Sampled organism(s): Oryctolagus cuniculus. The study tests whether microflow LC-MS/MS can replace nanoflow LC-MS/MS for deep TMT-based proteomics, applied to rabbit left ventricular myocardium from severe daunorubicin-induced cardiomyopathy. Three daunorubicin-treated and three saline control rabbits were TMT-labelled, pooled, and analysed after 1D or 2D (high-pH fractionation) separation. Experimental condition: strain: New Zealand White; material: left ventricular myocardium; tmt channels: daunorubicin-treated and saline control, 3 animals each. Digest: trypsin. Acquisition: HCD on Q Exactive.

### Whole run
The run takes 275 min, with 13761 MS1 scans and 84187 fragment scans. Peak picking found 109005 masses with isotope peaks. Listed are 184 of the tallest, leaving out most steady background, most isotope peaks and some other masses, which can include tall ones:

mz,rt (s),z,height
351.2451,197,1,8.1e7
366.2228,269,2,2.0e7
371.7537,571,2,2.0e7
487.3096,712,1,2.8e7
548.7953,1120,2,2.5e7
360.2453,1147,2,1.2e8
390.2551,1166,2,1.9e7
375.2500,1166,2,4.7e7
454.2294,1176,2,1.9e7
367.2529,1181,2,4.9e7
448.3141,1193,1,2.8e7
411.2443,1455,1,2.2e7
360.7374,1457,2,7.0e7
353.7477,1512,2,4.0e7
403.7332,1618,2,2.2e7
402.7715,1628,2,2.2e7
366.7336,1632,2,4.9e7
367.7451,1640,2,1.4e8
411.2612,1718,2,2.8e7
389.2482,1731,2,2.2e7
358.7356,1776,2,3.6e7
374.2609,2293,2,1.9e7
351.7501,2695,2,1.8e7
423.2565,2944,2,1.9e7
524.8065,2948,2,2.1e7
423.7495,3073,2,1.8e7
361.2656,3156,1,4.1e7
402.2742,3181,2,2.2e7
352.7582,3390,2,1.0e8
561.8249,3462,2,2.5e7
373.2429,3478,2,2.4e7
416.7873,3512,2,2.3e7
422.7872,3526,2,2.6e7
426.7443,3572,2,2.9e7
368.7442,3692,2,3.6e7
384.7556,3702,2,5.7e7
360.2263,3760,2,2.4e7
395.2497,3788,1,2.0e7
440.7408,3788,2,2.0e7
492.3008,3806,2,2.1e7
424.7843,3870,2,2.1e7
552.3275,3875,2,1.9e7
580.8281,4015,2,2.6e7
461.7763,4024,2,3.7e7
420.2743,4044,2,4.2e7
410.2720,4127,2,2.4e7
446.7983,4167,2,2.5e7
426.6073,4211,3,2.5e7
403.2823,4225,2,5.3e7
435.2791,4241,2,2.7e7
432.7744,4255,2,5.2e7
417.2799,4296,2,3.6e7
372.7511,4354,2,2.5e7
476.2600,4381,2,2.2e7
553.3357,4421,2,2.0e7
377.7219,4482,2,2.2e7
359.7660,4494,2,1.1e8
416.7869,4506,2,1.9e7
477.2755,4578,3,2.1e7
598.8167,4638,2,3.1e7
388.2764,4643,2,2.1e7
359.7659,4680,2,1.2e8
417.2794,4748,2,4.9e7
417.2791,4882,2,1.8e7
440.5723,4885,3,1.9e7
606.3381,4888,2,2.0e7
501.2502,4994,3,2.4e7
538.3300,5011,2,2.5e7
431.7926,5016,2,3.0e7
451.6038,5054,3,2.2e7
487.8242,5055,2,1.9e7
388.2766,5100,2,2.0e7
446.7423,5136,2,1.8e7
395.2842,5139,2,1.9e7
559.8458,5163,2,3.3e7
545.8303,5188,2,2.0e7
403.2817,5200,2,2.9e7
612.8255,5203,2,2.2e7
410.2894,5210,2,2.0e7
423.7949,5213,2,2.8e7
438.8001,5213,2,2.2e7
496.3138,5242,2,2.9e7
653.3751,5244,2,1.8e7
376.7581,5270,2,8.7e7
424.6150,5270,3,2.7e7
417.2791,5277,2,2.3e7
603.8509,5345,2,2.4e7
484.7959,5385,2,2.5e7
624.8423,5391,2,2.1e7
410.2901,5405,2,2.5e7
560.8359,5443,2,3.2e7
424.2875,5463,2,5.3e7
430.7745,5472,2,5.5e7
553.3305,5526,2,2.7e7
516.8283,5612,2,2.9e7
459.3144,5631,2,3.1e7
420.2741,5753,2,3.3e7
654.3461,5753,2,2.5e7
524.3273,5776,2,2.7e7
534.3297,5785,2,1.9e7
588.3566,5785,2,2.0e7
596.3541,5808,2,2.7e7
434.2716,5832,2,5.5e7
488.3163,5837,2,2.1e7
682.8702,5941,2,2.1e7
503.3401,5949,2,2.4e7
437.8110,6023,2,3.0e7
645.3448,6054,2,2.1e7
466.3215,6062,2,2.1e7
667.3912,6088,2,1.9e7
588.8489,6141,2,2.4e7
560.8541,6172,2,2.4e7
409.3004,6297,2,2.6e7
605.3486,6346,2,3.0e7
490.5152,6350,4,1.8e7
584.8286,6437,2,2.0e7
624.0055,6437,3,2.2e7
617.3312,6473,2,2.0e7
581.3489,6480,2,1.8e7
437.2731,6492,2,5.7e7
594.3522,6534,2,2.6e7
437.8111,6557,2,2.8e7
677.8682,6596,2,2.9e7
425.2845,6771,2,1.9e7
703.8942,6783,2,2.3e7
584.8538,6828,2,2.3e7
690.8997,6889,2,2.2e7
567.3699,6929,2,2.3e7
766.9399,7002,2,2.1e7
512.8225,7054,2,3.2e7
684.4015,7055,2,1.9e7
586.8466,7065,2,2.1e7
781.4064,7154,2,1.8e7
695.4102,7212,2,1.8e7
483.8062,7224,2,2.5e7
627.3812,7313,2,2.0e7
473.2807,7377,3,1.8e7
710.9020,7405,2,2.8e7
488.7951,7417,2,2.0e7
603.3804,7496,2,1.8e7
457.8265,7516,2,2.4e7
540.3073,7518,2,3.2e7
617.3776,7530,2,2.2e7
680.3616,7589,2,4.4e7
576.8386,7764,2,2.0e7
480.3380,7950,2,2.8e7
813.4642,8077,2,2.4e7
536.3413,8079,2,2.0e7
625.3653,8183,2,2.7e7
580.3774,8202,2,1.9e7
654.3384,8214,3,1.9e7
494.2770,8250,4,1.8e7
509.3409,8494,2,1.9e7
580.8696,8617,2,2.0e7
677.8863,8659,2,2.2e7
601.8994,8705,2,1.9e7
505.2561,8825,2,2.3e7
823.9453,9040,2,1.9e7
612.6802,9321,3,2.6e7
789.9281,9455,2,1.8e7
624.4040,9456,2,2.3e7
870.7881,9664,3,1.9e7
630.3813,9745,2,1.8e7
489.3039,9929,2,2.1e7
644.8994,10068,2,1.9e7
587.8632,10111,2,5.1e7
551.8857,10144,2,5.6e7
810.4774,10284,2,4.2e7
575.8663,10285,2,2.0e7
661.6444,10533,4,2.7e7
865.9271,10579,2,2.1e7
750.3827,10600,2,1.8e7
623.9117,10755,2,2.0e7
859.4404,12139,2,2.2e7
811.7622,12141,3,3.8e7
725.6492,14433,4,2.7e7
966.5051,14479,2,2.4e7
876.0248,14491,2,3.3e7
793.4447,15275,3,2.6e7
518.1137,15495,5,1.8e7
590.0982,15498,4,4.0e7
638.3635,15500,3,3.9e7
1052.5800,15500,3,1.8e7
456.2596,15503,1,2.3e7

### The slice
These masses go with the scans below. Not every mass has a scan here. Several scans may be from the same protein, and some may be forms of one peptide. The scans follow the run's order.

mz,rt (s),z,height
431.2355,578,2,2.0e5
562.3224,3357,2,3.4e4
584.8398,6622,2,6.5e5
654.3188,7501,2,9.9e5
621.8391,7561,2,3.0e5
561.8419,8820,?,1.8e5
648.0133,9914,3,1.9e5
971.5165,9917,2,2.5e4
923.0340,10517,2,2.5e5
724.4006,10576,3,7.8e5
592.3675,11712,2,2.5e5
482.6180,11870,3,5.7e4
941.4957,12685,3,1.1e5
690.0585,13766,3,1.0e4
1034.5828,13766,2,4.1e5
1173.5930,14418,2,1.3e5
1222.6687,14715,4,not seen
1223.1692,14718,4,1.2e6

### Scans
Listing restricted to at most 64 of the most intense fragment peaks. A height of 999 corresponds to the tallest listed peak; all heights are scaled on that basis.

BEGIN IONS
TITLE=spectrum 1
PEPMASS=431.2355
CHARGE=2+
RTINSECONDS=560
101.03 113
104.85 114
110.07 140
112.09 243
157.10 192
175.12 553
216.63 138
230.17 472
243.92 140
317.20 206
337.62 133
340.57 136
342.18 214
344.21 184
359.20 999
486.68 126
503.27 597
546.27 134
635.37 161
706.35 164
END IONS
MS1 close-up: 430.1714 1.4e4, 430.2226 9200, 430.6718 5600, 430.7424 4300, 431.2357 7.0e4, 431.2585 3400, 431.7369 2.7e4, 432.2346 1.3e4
Proposed peptide: none found

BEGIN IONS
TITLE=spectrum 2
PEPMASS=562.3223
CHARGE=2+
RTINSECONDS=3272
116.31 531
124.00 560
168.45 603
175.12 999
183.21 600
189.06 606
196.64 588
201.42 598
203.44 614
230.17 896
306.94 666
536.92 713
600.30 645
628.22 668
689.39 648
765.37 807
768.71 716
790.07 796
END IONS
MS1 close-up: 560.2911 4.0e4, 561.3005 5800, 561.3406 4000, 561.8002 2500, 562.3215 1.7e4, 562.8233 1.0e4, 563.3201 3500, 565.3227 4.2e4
Proposed peptide: unknown

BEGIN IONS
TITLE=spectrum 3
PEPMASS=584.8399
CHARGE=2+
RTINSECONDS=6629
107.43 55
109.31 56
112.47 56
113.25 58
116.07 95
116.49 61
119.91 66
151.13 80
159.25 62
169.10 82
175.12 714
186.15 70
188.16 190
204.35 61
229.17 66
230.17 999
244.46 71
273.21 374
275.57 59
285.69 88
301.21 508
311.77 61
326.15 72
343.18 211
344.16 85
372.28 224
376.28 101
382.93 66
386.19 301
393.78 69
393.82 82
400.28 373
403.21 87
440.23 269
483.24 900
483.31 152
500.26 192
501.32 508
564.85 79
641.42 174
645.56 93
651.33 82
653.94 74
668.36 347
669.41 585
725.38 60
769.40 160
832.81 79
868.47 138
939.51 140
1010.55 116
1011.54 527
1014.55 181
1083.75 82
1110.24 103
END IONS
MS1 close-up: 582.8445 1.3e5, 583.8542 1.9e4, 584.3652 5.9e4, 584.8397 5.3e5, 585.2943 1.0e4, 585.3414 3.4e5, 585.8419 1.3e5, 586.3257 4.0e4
Proposed peptide: [TMT6plex]-AVTPAPPMR
Confidence in the match: confident
Source protein: NADH dehydrogenase [ubiquinone] 1 alpha subcomplex subunit 7 (NDUFA7, G1SXD6)
Peaks accounted for: 169.10 internal PA; 175.12 y1; 230.17 cleaved tag; 273.21 a1; 301.21 b1; 326.15 internal PPM; 372.28 a2; 386.19 y3-NH3; 400.28 b2; 403.21 y3; 483.24 y4-NH3; 483.31 b3-H2O; 500.26 y4; 501.32 b3; 641.42 a5; 651.33 y6-NH3; 668.36 y6; 669.41 b5; 769.40 y7; 868.47 y8

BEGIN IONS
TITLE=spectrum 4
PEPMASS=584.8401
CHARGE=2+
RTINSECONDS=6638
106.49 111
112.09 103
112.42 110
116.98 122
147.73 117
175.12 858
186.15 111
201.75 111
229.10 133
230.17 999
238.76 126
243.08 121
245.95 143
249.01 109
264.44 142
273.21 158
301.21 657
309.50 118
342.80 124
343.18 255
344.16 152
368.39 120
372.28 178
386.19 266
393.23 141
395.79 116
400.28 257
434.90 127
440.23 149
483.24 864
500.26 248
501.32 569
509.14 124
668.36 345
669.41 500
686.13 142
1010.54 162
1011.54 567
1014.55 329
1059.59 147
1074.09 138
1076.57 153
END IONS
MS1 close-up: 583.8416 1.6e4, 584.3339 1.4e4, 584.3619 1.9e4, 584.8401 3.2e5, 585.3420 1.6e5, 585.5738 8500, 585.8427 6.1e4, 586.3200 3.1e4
Same precursor as scan 3 and at about the same time. Recurring here: scan 3's b1, b2, b3, b5, y1, y4 and y6.
Proposed peptide: [TMT6plex]-AVTPAPPMR
Confidence in the match: fairly confident
Source protein: NADH dehydrogenase [ubiquinone] 1 alpha subcomplex subunit 7 (NDUFA7, G1SXD6)
Peaks accounted for: 112.09 imm. R-NH3; 175.12 y1; 229.10 internal PM; 230.17 cleaved tag; 273.21 a1; 301.21 b1; 372.28 a2; 386.19 y3-NH3; 400.28 b2; 483.24 y4-NH3; 500.26 y4; 501.32 b3; 668.36 y6; 669.41 b5

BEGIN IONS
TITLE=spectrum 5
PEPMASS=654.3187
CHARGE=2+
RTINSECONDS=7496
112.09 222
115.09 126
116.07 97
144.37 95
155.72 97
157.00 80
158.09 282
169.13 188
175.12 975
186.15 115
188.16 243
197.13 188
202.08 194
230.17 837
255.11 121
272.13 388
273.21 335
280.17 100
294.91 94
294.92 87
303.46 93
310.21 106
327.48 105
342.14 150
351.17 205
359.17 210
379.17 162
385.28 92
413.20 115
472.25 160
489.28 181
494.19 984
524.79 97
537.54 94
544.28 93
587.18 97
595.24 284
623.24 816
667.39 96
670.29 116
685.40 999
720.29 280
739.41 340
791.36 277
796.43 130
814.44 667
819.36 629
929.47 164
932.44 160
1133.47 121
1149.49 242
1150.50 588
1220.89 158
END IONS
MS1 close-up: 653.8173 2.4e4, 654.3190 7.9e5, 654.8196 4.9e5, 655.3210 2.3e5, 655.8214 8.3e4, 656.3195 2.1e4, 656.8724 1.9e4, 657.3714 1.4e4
Proposed peptide: [TMT6plex]-C[Methylthio]DEPVLSNR
Confidence in the match: confident
Source protein: Phosphatidylethanolamine-binding protein 1 (PEBP1, Q8MK67)
Peaks accounted for: 112.09 imm. R-NH3; 158.09 y1-NH3; 169.13 internal PV-CO; 175.12 y1; 197.13 internal PV; 202.08 internal SN; 230.17 cleaved tag; 272.13 y2-NH3; 310.21 internal PVL; 351.17 a1; 359.17 y3-NH3; 379.17 b1; 472.25 y4-NH3; 489.28 y4; 494.19 b2; 595.24 a3; 623.24 b3; 667.39 y6-H2O; 685.40 y6; 720.29 b4; 791.36 a5; 796.43 y7-H2O; 814.44 y7; 819.36 b5; 929.47 y8; 932.44 b6

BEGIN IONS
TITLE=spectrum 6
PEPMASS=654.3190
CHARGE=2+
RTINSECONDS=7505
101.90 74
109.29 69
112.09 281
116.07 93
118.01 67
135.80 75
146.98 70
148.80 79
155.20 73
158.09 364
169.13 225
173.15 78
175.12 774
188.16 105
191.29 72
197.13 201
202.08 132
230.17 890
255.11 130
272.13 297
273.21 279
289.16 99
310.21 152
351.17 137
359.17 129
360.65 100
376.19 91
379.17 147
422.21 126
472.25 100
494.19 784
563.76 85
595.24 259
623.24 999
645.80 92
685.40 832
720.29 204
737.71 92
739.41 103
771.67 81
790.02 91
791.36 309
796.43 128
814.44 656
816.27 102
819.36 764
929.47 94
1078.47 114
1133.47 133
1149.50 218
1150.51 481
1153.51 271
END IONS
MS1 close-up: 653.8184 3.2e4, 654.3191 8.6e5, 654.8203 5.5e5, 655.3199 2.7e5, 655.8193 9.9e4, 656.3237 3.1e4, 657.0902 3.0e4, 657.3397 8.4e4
Same precursor as scan 5 and at about the same time. Recurring here: that scan's b2, b3, b4, b5, y1, y6, y7 and y8.
Proposed peptide: [TMT6plex]-C[Methylthio]DEPVLSNR
Confidence in the match: confident
Source protein: Phosphatidylethanolamine-binding protein 1 (PEBP1, Q8MK67)
Peaks accounted for: 112.09 imm. R-NH3; 158.09 y1-NH3; 169.13 internal PV-CO; 175.12 y1; 197.13 internal PV; 202.08 internal SN; 230.17 cleaved tag; 272.13 y2-NH3; 289.16 y2; 310.21 internal PVL; 351.17 a1; 359.17 y3-NH3; 376.19 y3; 379.17 b1; 472.25 y4-NH3; 494.19 b2; 595.24 a3; 623.24 b3; 645.80 precursor-NH3^2+; 685.40 y6; 720.29 b4; 791.36 a5; 796.43 y7-H2O; 814.44 y7; 819.36 b5; 929.47 y8

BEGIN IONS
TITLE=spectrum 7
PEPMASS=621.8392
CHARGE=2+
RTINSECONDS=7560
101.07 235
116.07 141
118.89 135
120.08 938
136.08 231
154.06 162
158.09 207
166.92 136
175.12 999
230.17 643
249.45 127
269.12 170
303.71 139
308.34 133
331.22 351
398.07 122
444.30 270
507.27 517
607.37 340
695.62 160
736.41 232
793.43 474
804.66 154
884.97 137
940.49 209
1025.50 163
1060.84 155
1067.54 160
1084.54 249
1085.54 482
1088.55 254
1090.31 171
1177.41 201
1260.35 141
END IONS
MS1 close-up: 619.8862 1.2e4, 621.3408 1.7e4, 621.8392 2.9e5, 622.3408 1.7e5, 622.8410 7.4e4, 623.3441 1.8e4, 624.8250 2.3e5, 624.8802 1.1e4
Proposed peptide: [TMT6plex]-TLYEGFQR
Confidence in the match: confident
Source protein: Acyl-CoA synthetase long chain family member 1 (G1SPB6)
Peaks accounted for: 101.07 imm. Q; 120.08 imm. F; 136.08 imm. Y; 158.09 y1-NH3; 175.12 y1; 230.17 cleaved tag; 331.22 b1; 444.30 b2; 507.27 y4; 607.37 b3; 736.41 b4; 793.43 b5; 940.49 b6

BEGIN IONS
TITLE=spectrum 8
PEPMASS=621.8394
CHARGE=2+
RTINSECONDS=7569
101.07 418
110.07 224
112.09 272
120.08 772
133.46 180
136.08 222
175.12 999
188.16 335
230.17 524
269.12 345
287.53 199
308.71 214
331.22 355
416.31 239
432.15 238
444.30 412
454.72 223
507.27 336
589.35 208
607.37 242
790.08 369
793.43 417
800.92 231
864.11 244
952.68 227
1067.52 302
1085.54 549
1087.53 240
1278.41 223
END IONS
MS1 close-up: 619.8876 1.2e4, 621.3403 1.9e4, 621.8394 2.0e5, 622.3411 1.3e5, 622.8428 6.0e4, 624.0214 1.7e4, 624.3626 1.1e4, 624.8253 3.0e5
Same precursor as scan 7 and at about the same time. The peaks in common include scan 7's b1, b2, b3, b5, y1 and y4.
Proposed peptide: [TMT6plex]-TLYEGFQR
Confidence in the match: confident
Source protein: Acyl-CoA synthetase long chain family member 1 (G1SPB6)
Peaks accounted for: 101.07 imm. Q; 112.09 imm. R-NH3; 120.08 imm. F; 136.08 imm. Y; 175.12 y1; 230.17 cleaved tag; 331.22 b1; 416.31 a2; 444.30 b2; 507.27 y4; 589.35 b3-H2O; 607.37 b3; 793.43 b5

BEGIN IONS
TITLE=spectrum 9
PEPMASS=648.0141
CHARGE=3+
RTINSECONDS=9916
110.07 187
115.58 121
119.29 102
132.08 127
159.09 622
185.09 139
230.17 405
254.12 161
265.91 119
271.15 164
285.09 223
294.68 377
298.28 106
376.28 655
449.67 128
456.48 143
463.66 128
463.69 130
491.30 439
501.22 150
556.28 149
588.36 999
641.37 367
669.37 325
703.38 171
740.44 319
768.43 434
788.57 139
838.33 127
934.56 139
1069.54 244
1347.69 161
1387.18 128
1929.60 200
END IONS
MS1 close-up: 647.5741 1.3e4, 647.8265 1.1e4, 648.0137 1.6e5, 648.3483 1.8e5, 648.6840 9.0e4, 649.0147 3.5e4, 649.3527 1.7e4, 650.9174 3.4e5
Proposed peptide: NRPTSIVWDGLDPDK[TMT6plex]
Confidence in the match: confident
Source protein: Phosphatidylethanolamine-binding protein 1 (PEBP1, Q8MK67)
Peaks accounted for: 159.09 imm. W; 230.17 cleaved tag; 254.12 b2-NH3; 271.15 b2; 294.68 y3^2+; 376.28 y1; 491.30 y2; 556.28 b5; 588.36 y3; 641.37 a6; 669.37 b6; 703.38 y4; 740.44 a7; 768.43 b7; 1069.54 b9

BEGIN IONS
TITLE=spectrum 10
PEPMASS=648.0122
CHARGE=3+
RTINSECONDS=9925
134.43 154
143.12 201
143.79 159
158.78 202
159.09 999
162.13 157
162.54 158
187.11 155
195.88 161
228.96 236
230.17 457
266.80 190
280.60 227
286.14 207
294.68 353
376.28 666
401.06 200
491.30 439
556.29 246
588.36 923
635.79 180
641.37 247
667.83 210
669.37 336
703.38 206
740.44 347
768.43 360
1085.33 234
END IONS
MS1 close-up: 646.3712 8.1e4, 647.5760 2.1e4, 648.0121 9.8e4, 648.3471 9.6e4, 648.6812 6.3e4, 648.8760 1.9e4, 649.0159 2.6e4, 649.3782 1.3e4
The same precursor as scan 9 and at about the same time. Shared peaks include scan 9's b5, b6, b7, y1, y2, y3, y3^2+ and y4.
Proposed peptide: NRPTSIVWDGLDPDK[TMT6plex]
Confidence in the match: confident
Source protein: Phosphatidylethanolamine-binding protein 1 (PEBP1, Q8MK67)
Peaks accounted for: 159.09 imm. W; 230.17 cleaved tag; 286.14 internal PTS; 294.68 y3^2+; 376.28 y1; 491.30 y2; 556.29 b5; 588.36 y3; 641.37 a6; 669.37 b6; 703.38 y4; 740.44 a7; 768.43 b7

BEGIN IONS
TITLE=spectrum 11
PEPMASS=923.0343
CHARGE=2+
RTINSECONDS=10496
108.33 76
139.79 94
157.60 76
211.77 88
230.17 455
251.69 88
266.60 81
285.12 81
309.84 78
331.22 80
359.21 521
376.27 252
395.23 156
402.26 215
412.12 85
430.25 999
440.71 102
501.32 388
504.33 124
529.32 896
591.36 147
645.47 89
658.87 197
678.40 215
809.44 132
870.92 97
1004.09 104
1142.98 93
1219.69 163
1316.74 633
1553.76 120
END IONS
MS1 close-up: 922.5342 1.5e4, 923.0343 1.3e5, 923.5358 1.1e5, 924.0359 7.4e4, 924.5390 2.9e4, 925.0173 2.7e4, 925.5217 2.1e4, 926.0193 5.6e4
Proposed peptide: [TMT6plex]-EAVPPSIIMSSQK[TMT6plex]
Confidence in the match: confident
Source protein: NADH dehydrogenase [ubiquinone] 1 alpha subcomplex subunit 7 (NDUFA7, G1SXD6)
Peaks accounted for: 230.17 cleaved tag; 331.22 a1; 359.21 b1; 376.27 y1; 395.23 internal PPSI; 402.26 a2; 430.25 b2; 501.32 a3; 504.33 y2; 529.32 b3; 591.36 y3; 658.87 y10^2+; 678.40 y4; 809.44 y5; 1219.69 y9; 1316.74 y10

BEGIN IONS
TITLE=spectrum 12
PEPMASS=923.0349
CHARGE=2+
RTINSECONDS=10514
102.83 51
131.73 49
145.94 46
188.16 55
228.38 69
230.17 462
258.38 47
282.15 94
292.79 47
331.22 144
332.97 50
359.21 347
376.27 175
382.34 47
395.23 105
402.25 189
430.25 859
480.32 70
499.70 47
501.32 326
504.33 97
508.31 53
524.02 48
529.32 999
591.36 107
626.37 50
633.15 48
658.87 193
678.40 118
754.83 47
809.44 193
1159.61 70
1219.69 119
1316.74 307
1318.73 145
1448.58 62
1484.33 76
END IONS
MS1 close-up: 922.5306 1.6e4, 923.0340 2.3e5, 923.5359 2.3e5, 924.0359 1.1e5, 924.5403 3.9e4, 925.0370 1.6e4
The same precursor as scan 11 and at about the same time. Recurring here: scan 11's y1, y2, y3, y4, y5, y9, y10 and y10^2+.
Proposed peptide: [TMT6plex]-EAVPPSIIMSSQK[TMT6plex]
Confidence in the match: confident
Source protein: NADH dehydrogenase [ubiquinone] 1 alpha subcomplex subunit 7 (NDUFA7, G1SXD6)
Peaks accounted for: 230.17 cleaved tag; 282.15 internal PPS; 331.22 a1; 359.21 b1; 376.27 y1; 395.23 internal PPSI; 402.25 a2; 430.25 b2; 501.32 a3; 504.33 y2; 508.31 internal PPSII; 529.32 b3; 591.36 y3; 626.37 b4; 658.87 y10^2+; 678.40 y4; 809.44 y5; 1219.69 y9; 1316.74 y10

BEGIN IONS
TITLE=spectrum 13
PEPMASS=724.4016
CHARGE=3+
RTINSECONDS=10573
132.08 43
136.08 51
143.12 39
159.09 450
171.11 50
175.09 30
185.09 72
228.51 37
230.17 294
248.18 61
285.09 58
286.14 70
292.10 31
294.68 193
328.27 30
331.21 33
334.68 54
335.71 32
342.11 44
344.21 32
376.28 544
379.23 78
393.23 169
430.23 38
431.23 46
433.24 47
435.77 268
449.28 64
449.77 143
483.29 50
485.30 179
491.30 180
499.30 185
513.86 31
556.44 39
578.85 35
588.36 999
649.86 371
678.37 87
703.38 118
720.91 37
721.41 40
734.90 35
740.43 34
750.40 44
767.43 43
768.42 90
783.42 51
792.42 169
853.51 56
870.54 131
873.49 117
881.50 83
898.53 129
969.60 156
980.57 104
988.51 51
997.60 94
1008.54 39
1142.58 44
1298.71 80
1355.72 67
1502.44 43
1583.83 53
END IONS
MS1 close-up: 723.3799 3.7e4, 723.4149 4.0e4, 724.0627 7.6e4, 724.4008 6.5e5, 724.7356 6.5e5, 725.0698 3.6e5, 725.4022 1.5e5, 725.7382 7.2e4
Relative to scan 9, the neutral mass is about 229.16 Da heavier. The peaks in common include that scan's y1, y2, y3, y3^2+ and y4. Shifted by that mass: that scan's b6 to 898.53, b7 to 997.60, b9 to 1298.71.
Proposed peptide: [TMT6plex]-NRPTSIVWDGLDPDK[TMT6plex]
Confidence in the match: confident
Source protein: Phosphatidylethanolamine-binding protein 1 (PEBP1, Q8MK67)
Peaks accounted for: 143.12 internal GL-CO; 159.09 imm. W; 171.11 internal GL; 230.17 cleaved tag; 286.14 internal PTS; 294.68 y3^2+; 344.21 b1; 376.28 y1; 393.23 b5^2+; 449.77 b6^2+; 483.29 b2-NH3; 491.30 y2; 499.30 b7^2+; 588.36 y3; 649.86 b9^2+; 678.37 b10^2+; 703.38 y4; 734.90 b11^2+; 767.43 b5-H2O; 768.42 b5-NH3; 783.42 b12-H2O^2+; 792.42 b12^2+; 870.54 a6; 873.49 y6; 881.50 b6-NH3; 898.53 b6; 969.60 a7; 980.57 b7-NH3; 988.51 y7; 997.60 b7; 1298.71 b9; 1355.72 b10; 1583.83 b12

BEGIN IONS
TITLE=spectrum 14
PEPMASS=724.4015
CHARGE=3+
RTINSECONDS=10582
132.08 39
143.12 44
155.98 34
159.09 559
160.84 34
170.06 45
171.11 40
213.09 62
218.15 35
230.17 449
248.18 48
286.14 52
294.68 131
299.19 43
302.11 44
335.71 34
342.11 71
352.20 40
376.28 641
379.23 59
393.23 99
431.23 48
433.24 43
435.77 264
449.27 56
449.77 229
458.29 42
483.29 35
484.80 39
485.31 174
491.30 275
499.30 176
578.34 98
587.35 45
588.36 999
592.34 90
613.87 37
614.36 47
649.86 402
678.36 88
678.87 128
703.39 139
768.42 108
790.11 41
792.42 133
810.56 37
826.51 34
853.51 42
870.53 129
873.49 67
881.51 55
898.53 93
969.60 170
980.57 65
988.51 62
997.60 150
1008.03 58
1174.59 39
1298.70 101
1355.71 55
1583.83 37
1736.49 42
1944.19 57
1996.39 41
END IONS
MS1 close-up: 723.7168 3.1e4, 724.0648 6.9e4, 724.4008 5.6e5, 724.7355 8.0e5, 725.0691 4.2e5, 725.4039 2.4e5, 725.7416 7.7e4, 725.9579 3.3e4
The same precursor as scan 13 and at about the same time. Recurring here: that scan's b12^2+, y1, y2, y3, y3^2+, y4, y6 and y7.
Proposed peptide: [TMT6plex]-NRPTSIVWDGLDPDK[TMT6plex]
Confidence in the match: confident
Source protein: Phosphatidylethanolamine-binding protein 1 (PEBP1, Q8MK67)
Peaks accounted for: 143.12 internal GL-CO; 159.09 imm. W; 171.11 internal GL; 213.09 internal DP; 230.17 cleaved tag; 286.14 internal PTS; 294.68 y3^2+; 299.19 b3^2+; 302.11 internal WD; 352.20 y4^2+; 376.28 y1; 393.23 b5^2+; 449.77 b6^2+; 483.29 b2-NH3; 491.30 y2; 499.30 b7^2+; 588.36 y3; 592.34 b8^2+; 649.86 b9^2+; 678.36 b10^2+; 678.87 b10^2+ 13C; 703.39 y4; 768.42 b5-NH3; 792.42 b12^2+; 870.53 a6; 873.49 y6; 881.51 b6-NH3; 898.53 b6; 969.60 a7; 980.57 b7-NH3; 988.51 y7; 997.60 b7; 1174.59 y8; 1298.70 b9; 1355.71 b10; 1583.83 b12

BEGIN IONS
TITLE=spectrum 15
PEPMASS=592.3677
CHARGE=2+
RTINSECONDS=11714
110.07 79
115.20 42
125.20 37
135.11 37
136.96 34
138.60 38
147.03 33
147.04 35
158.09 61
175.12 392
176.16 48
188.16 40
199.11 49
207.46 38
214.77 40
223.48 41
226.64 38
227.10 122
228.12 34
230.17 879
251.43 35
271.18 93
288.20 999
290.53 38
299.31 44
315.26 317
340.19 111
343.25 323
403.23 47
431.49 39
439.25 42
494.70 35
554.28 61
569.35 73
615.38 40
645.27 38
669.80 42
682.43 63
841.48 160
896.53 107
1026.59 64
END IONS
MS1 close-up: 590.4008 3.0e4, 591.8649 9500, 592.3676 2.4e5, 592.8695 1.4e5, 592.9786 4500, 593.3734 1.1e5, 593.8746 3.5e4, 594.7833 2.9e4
Proposed peptide: [TMT6plex]-IPELVDLR
Confidence in the match: confident
Source protein: Acyl-CoA synthetase long chain family member 1 (G1SPB6)
Peaks accounted for: 158.09 y1-NH3; 175.12 y1; 199.11 internal PE-CO; 227.10 internal PE; 230.17 cleaved tag; 271.18 y2-NH3; 288.20 y2; 315.26 a1; 340.19 internal PEL; 343.25 b1; 403.23 y3; 439.25 internal PELV; 554.28 internal PELVD; 569.35 b3; 615.38 y5; 682.43 b4; 841.48 y7; 896.53 b6

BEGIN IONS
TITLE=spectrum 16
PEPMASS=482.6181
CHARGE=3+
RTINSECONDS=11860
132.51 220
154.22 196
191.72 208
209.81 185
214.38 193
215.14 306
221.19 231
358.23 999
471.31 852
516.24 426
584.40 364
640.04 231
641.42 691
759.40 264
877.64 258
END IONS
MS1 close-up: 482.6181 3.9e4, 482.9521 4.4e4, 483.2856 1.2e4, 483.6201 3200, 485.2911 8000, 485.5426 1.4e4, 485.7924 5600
Proposed peptide: [TMT6plex]-QLMEVSQLLR
Confidence in the match: tentative
Source protein: Centrobin, centriole duplication and spindle assembly protein (CNTROB, A0A5F9CK63), if the peptide is right
Peaks accounted for: 358.23 b1; 471.31 b2

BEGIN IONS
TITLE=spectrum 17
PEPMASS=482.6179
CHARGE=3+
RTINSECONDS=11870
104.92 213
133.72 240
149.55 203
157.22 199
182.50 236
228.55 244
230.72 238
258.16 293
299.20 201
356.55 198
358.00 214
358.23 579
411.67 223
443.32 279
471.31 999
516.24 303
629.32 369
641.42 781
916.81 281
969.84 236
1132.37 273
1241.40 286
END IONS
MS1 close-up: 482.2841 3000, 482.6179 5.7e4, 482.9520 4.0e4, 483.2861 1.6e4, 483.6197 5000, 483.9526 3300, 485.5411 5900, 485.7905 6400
Proposed peptide: [TMT6plex]-QLMEVSQLLR
Confidence in the match: tentative
Source protein: Centrobin, centriole duplication and spindle assembly protein (CNTROB, A0A5F9CK63), if the peptide is right
Peaks accounted for: 358.23 b1; 443.32 a2; 471.31 b2

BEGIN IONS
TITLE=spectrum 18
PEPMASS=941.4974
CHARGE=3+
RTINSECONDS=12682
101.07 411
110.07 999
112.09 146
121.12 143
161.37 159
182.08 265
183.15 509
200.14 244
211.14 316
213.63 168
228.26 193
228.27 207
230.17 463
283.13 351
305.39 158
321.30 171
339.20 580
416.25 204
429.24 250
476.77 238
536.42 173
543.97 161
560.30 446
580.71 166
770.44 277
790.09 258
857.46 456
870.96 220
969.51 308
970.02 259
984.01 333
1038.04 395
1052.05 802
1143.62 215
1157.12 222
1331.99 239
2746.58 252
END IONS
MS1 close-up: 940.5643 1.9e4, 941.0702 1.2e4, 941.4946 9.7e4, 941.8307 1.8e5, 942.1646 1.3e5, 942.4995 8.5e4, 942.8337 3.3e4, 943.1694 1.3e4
Proposed peptide: [TMT6plex]-WSGPLSLQEVEERPQHPLQVTY
Confidence in the match: fairly confident
Source protein: Phosphatidylethanolamine-binding protein 1 (PEBP1, Q8MK67)
Peaks accounted for: 101.07 imm. Q; 110.07 imm. H; 112.09 imm. R-NH3; 182.08 y1; 230.17 cleaved tag; 283.13 y2; 339.20 internal PLQ; 416.25 b1; 560.30 b3; 770.44 b5; 857.46 b6; 870.96 b13^2+; 1052.05 b16^2+

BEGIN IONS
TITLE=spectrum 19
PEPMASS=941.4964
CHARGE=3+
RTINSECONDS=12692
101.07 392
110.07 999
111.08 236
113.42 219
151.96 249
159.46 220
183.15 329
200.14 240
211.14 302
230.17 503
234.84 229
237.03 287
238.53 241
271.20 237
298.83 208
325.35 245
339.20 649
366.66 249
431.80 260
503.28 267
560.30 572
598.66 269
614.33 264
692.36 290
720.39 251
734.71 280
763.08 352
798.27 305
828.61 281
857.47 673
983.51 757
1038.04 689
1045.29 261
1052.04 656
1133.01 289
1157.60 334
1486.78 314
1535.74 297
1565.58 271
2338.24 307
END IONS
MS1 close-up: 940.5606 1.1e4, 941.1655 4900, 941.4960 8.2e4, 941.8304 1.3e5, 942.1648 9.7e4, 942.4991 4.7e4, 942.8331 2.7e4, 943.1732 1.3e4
The same precursor as scan 18 and at about the same time. The peaks in common include that scan's b3, b6 and b16^2+.
Proposed peptide: [TMT6plex]-WSGPLSLQEVEERPQHPLQVTY
Confidence in the match: tentative
Source protein: Phosphatidylethanolamine-binding protein 1 (PEBP1, Q8MK67), if the peptide is right
Peaks accounted for: 101.07 imm. Q; 110.07 imm. H; 230.17 cleaved tag; 339.20 internal PLQ; 503.28 b2; 560.30 b3; 720.39 y6; 857.47 b6; 983.51 b15^2+; 1052.04 b16^2+

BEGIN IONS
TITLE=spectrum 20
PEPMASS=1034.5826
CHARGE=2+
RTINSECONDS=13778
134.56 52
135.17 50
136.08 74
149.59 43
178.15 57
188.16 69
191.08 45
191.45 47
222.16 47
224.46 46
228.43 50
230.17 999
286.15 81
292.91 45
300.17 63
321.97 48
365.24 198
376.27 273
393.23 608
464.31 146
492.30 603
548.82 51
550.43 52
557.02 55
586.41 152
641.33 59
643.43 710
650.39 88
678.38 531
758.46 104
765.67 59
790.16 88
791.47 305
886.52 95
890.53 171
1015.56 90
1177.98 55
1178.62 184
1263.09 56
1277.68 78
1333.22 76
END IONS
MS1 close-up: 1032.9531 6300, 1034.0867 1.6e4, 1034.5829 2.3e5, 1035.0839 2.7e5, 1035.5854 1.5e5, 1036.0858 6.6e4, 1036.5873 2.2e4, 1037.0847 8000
Proposed peptide: [TMT6plex]-YVWLVYEQDGPLK[TMT6plex]
Confidence in the match: confident
Source protein: Phosphatidylethanolamine-binding protein 1 (PEBP1, Q8MK67)
Peaks accounted for: 136.08 imm. Y; 230.17 cleaved tag; 286.15 internal VW; 300.17 internal WL; 365.24 a1; 376.27 y1; 393.23 b1; 464.31 a2; 492.30 b2; 586.41 y3; 643.43 y4; 650.39 a3; 678.38 b3; 758.46 y5; 791.47 b4; 886.52 y6; 890.53 b5; 1015.56 y7; 1178.62 y8; 1277.68 y9

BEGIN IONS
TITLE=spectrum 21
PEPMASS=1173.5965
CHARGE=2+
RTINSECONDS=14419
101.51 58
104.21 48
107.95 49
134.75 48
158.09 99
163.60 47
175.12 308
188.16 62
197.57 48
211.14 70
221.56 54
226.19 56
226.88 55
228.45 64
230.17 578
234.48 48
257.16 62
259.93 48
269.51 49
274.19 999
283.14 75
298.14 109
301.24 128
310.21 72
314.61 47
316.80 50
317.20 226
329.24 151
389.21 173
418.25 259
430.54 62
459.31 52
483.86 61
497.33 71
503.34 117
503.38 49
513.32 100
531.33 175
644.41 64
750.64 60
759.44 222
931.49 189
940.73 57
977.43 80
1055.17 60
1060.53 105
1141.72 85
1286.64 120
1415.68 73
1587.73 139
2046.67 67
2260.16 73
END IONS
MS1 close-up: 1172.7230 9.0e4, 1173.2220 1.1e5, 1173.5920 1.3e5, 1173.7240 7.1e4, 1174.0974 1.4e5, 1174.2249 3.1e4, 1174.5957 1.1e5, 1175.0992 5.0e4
Proposed peptide: [TMT6plex]-STLLDGDEPLVYFYDDVR
Confidence in the match: confident
Source protein: Acyl-CoA synthetase long chain family member 1 (G1SPB6)
Peaks accounted for: 158.09 y1-NH3; 175.12 y1; 211.14 internal PL; 230.17 cleaved tag; 257.16 y2-NH3; 274.19 y2; 310.21 internal PLV; 317.20 b1; 389.21 y3; 418.25 b2; 503.34 a3; 513.32 b3-H2O; 531.33 b3; 644.41 b4; 759.44 b5; 931.49 b7; 977.43 y7; 1060.53 b8; 1286.64 y10; 1415.68 y11; 1587.73 y13

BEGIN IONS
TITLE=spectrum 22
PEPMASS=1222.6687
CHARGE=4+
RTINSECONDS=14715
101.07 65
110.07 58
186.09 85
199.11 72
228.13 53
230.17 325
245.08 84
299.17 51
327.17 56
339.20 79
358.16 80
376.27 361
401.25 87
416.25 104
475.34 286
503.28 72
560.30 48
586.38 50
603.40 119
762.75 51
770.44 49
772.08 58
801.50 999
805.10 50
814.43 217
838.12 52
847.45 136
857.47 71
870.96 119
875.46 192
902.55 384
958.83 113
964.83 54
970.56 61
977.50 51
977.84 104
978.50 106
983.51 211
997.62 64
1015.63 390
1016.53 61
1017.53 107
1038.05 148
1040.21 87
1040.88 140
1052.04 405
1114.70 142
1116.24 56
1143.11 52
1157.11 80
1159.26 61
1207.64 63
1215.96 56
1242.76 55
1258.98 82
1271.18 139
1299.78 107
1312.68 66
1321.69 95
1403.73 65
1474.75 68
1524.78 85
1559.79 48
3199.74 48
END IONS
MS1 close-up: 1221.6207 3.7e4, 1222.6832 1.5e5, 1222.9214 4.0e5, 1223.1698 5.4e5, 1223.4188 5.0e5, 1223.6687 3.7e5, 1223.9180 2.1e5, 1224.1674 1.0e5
Relative to scan 18, the neutral mass is about 2065.18 Da heavier. The peaks in common include that scan's b1, b3, b5, b6, b13^2+ and b16^2+.
Proposed peptide: [TMT6plex]-WSGPLSLQEVEERPQHPLQVTYSGVALDELGQVLTPTQVK[TMT6plex]
Confidence in the match: confident
Source protein: Phosphatidylethanolamine-binding protein 1 (PEBP1, Q8MK67)
Peaks accounted for: 101.07 imm. Q; 110.07 imm. H; 186.09 internal GQ; 199.11 internal TP; 228.13 internal QV; 230.17 cleaved tag; 245.08 internal DE; 299.17 internal LGQ; 327.17 internal PTQ; 339.20 internal PLQ; 358.16 internal EVE; 376.27 y1; 401.25 y5^2+; 416.25 b1; 475.34 y2; 503.28 b2; 560.30 b3; 586.38 y3-NH3; 603.40 y3; 770.44 b5; 801.50 y5; 814.43 b19^3+; 847.45 b20^3+; 857.47 b6; 870.96 b13^2+; 902.55 y6; 970.56 b7; 983.51 b15^2+; 997.62 y7-H2O; 1015.63 y7; 1016.53 b25^3+; 1040.21 b26^3+; 1052.04 b16^2+; 1114.70 y8; 1116.24 b28^3+; 1157.11 b18^2+; 1159.26 b29^3+; 1215.96 b31^3+; 1242.76 y9; 1299.78 y10; 1312.68 b21-NH3^2+; 1474.75 b24^2+

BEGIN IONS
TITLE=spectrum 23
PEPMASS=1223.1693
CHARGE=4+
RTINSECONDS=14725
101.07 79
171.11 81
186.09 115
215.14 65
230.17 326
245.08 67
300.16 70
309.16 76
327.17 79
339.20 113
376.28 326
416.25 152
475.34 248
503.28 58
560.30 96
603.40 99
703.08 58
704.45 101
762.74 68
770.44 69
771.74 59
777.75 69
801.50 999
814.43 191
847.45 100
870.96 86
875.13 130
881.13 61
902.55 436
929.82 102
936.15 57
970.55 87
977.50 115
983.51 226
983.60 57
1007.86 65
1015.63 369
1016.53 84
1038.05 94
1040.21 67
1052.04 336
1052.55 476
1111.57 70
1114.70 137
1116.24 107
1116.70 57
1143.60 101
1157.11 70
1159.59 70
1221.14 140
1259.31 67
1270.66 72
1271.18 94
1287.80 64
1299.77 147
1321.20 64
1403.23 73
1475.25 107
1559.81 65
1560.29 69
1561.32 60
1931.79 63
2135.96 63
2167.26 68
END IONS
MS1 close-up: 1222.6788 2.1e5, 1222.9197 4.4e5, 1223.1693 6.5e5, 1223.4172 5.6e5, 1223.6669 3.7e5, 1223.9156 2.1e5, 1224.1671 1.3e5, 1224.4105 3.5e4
Proposed peptide: [TMT6plex]-WSGPLSLQEVEERPQHPLQVTYSGVALDELGQVLTPTQVK[TMT6plex] with an M+2 precursor
Confidence in the match: confident
Source protein: Phosphatidylethanolamine-binding protein 1 (PEBP1, Q8MK67)
Peaks accounted for: 101.07 imm. Q; 171.11 internal VA; 186.09 internal GQ; 215.14 internal LT; 230.17 cleaved tag; 245.08 internal DE; 300.16 internal ALD; 309.16 internal PTQ-H2O; 327.17 internal PTQ; 339.20 internal PLQ; 376.28 y1; 416.25 b1; 475.34 y2; 503.28 b2; 560.30 b3; 603.40 y3; 704.45 y4; 770.44 b5; 771.74 b18^3+; 801.50 y5; 814.43 b19^3+; 847.45 b20^3+; 870.96 b13^2+; 881.13 b21^3+; 902.55 y6; 970.55 b7; 983.51 b15^2+; 1015.63 y7; 1016.53 b25^3+; 1040.21 b26^3+; 1052.04 b16^2+; 1052.55 b16^2+ 13C; 1114.70 y8; 1116.24 b28^3+; 1157.11 b18^2+; 1221.14 b19^2+; 1299.77 y10; 1321.20 b21^2+; 1559.81 b26^2+

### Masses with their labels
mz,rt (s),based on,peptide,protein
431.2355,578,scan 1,unknown,-
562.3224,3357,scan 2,unknown,-
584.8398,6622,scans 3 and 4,[TMT6plex]-AVTPAPPMR,NDUFA7
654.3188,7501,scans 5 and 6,[TMT6plex]-C[Methylthio]DEPVLSNR,PEBP1
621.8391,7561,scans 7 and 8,[TMT6plex]-TLYEGFQR,Acyl-CoA synthetase long chain family member 1 (G1SPB6)
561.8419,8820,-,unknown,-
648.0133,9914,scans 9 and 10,NRPTSIVWDGLDPDK[TMT6plex],PEBP1
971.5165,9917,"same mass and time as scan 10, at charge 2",NRPTSIVWDGLDPDK[TMT6plex],PEBP1
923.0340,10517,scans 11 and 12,[TMT6plex]-EAVPPSIIMSSQK[TMT6plex],NDUFA7
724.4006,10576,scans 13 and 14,[TMT6plex]-NRPTSIVWDGLDPDK[TMT6plex],PEBP1
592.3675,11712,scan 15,[TMT6plex]-IPELVDLR,Acyl-CoA synthetase long chain family member 1 (G1SPB6)
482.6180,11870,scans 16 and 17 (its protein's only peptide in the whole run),[TMT6plex]-QLMEVSQLLR (uncertain),"CNTROB, if the peptide is right (rests on one peptide)"
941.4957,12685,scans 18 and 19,[TMT6plex]-WSGPLSLQEVEERPQHPLQVTY,PEBP1
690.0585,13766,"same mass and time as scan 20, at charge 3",[TMT6plex]-YVWLVYEQDGPLK[TMT6plex],PEBP1
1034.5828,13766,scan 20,[TMT6plex]-YVWLVYEQDGPLK[TMT6plex],PEBP1
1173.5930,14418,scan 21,[TMT6plex]-STLLDGDEPLVYFYDDVR,Acyl-CoA synthetase long chain family member 1 (G1SPB6)
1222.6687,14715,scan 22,[TMT6plex]-WSGPLSLQEVEERPQHPLQVTYSGVALDELGQVLTPTQVK[TMT6plex],PEBP1
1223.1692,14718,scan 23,[TMT6plex]-WSGPLSLQEVEERPQHPLQVTYSGVALDELGQVLTPTQVK[TMT6plex] with an M+2 precursor,PEBP1

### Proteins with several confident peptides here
- Scans 3, 4, 11 and 12: 2 peptides of NADH dehydrogenase [ubiquinone] 1 alpha subcomplex subunit 7 (NDUFA7, G1SXD6). These scans cover residues 62-74 and 94-102 of its 113 residues.
- Scans 5, 6, 9, 10, 13, 14, 18, 20, 22 and 23: 5 peptides of Phosphatidylethanolamine-binding protein 1 (PEBP1, Q8MK67). These scans cover residues 8-62 and 120-141 of its 187 residues. Scan 19 may belong here too.
- Scans 7, 8, 15 and 21: 3 peptides of Acyl-CoA synthetase long chain family member 1 (G1SPB6). These scans cover residues 12-19 and 73-98 of its 198 residues.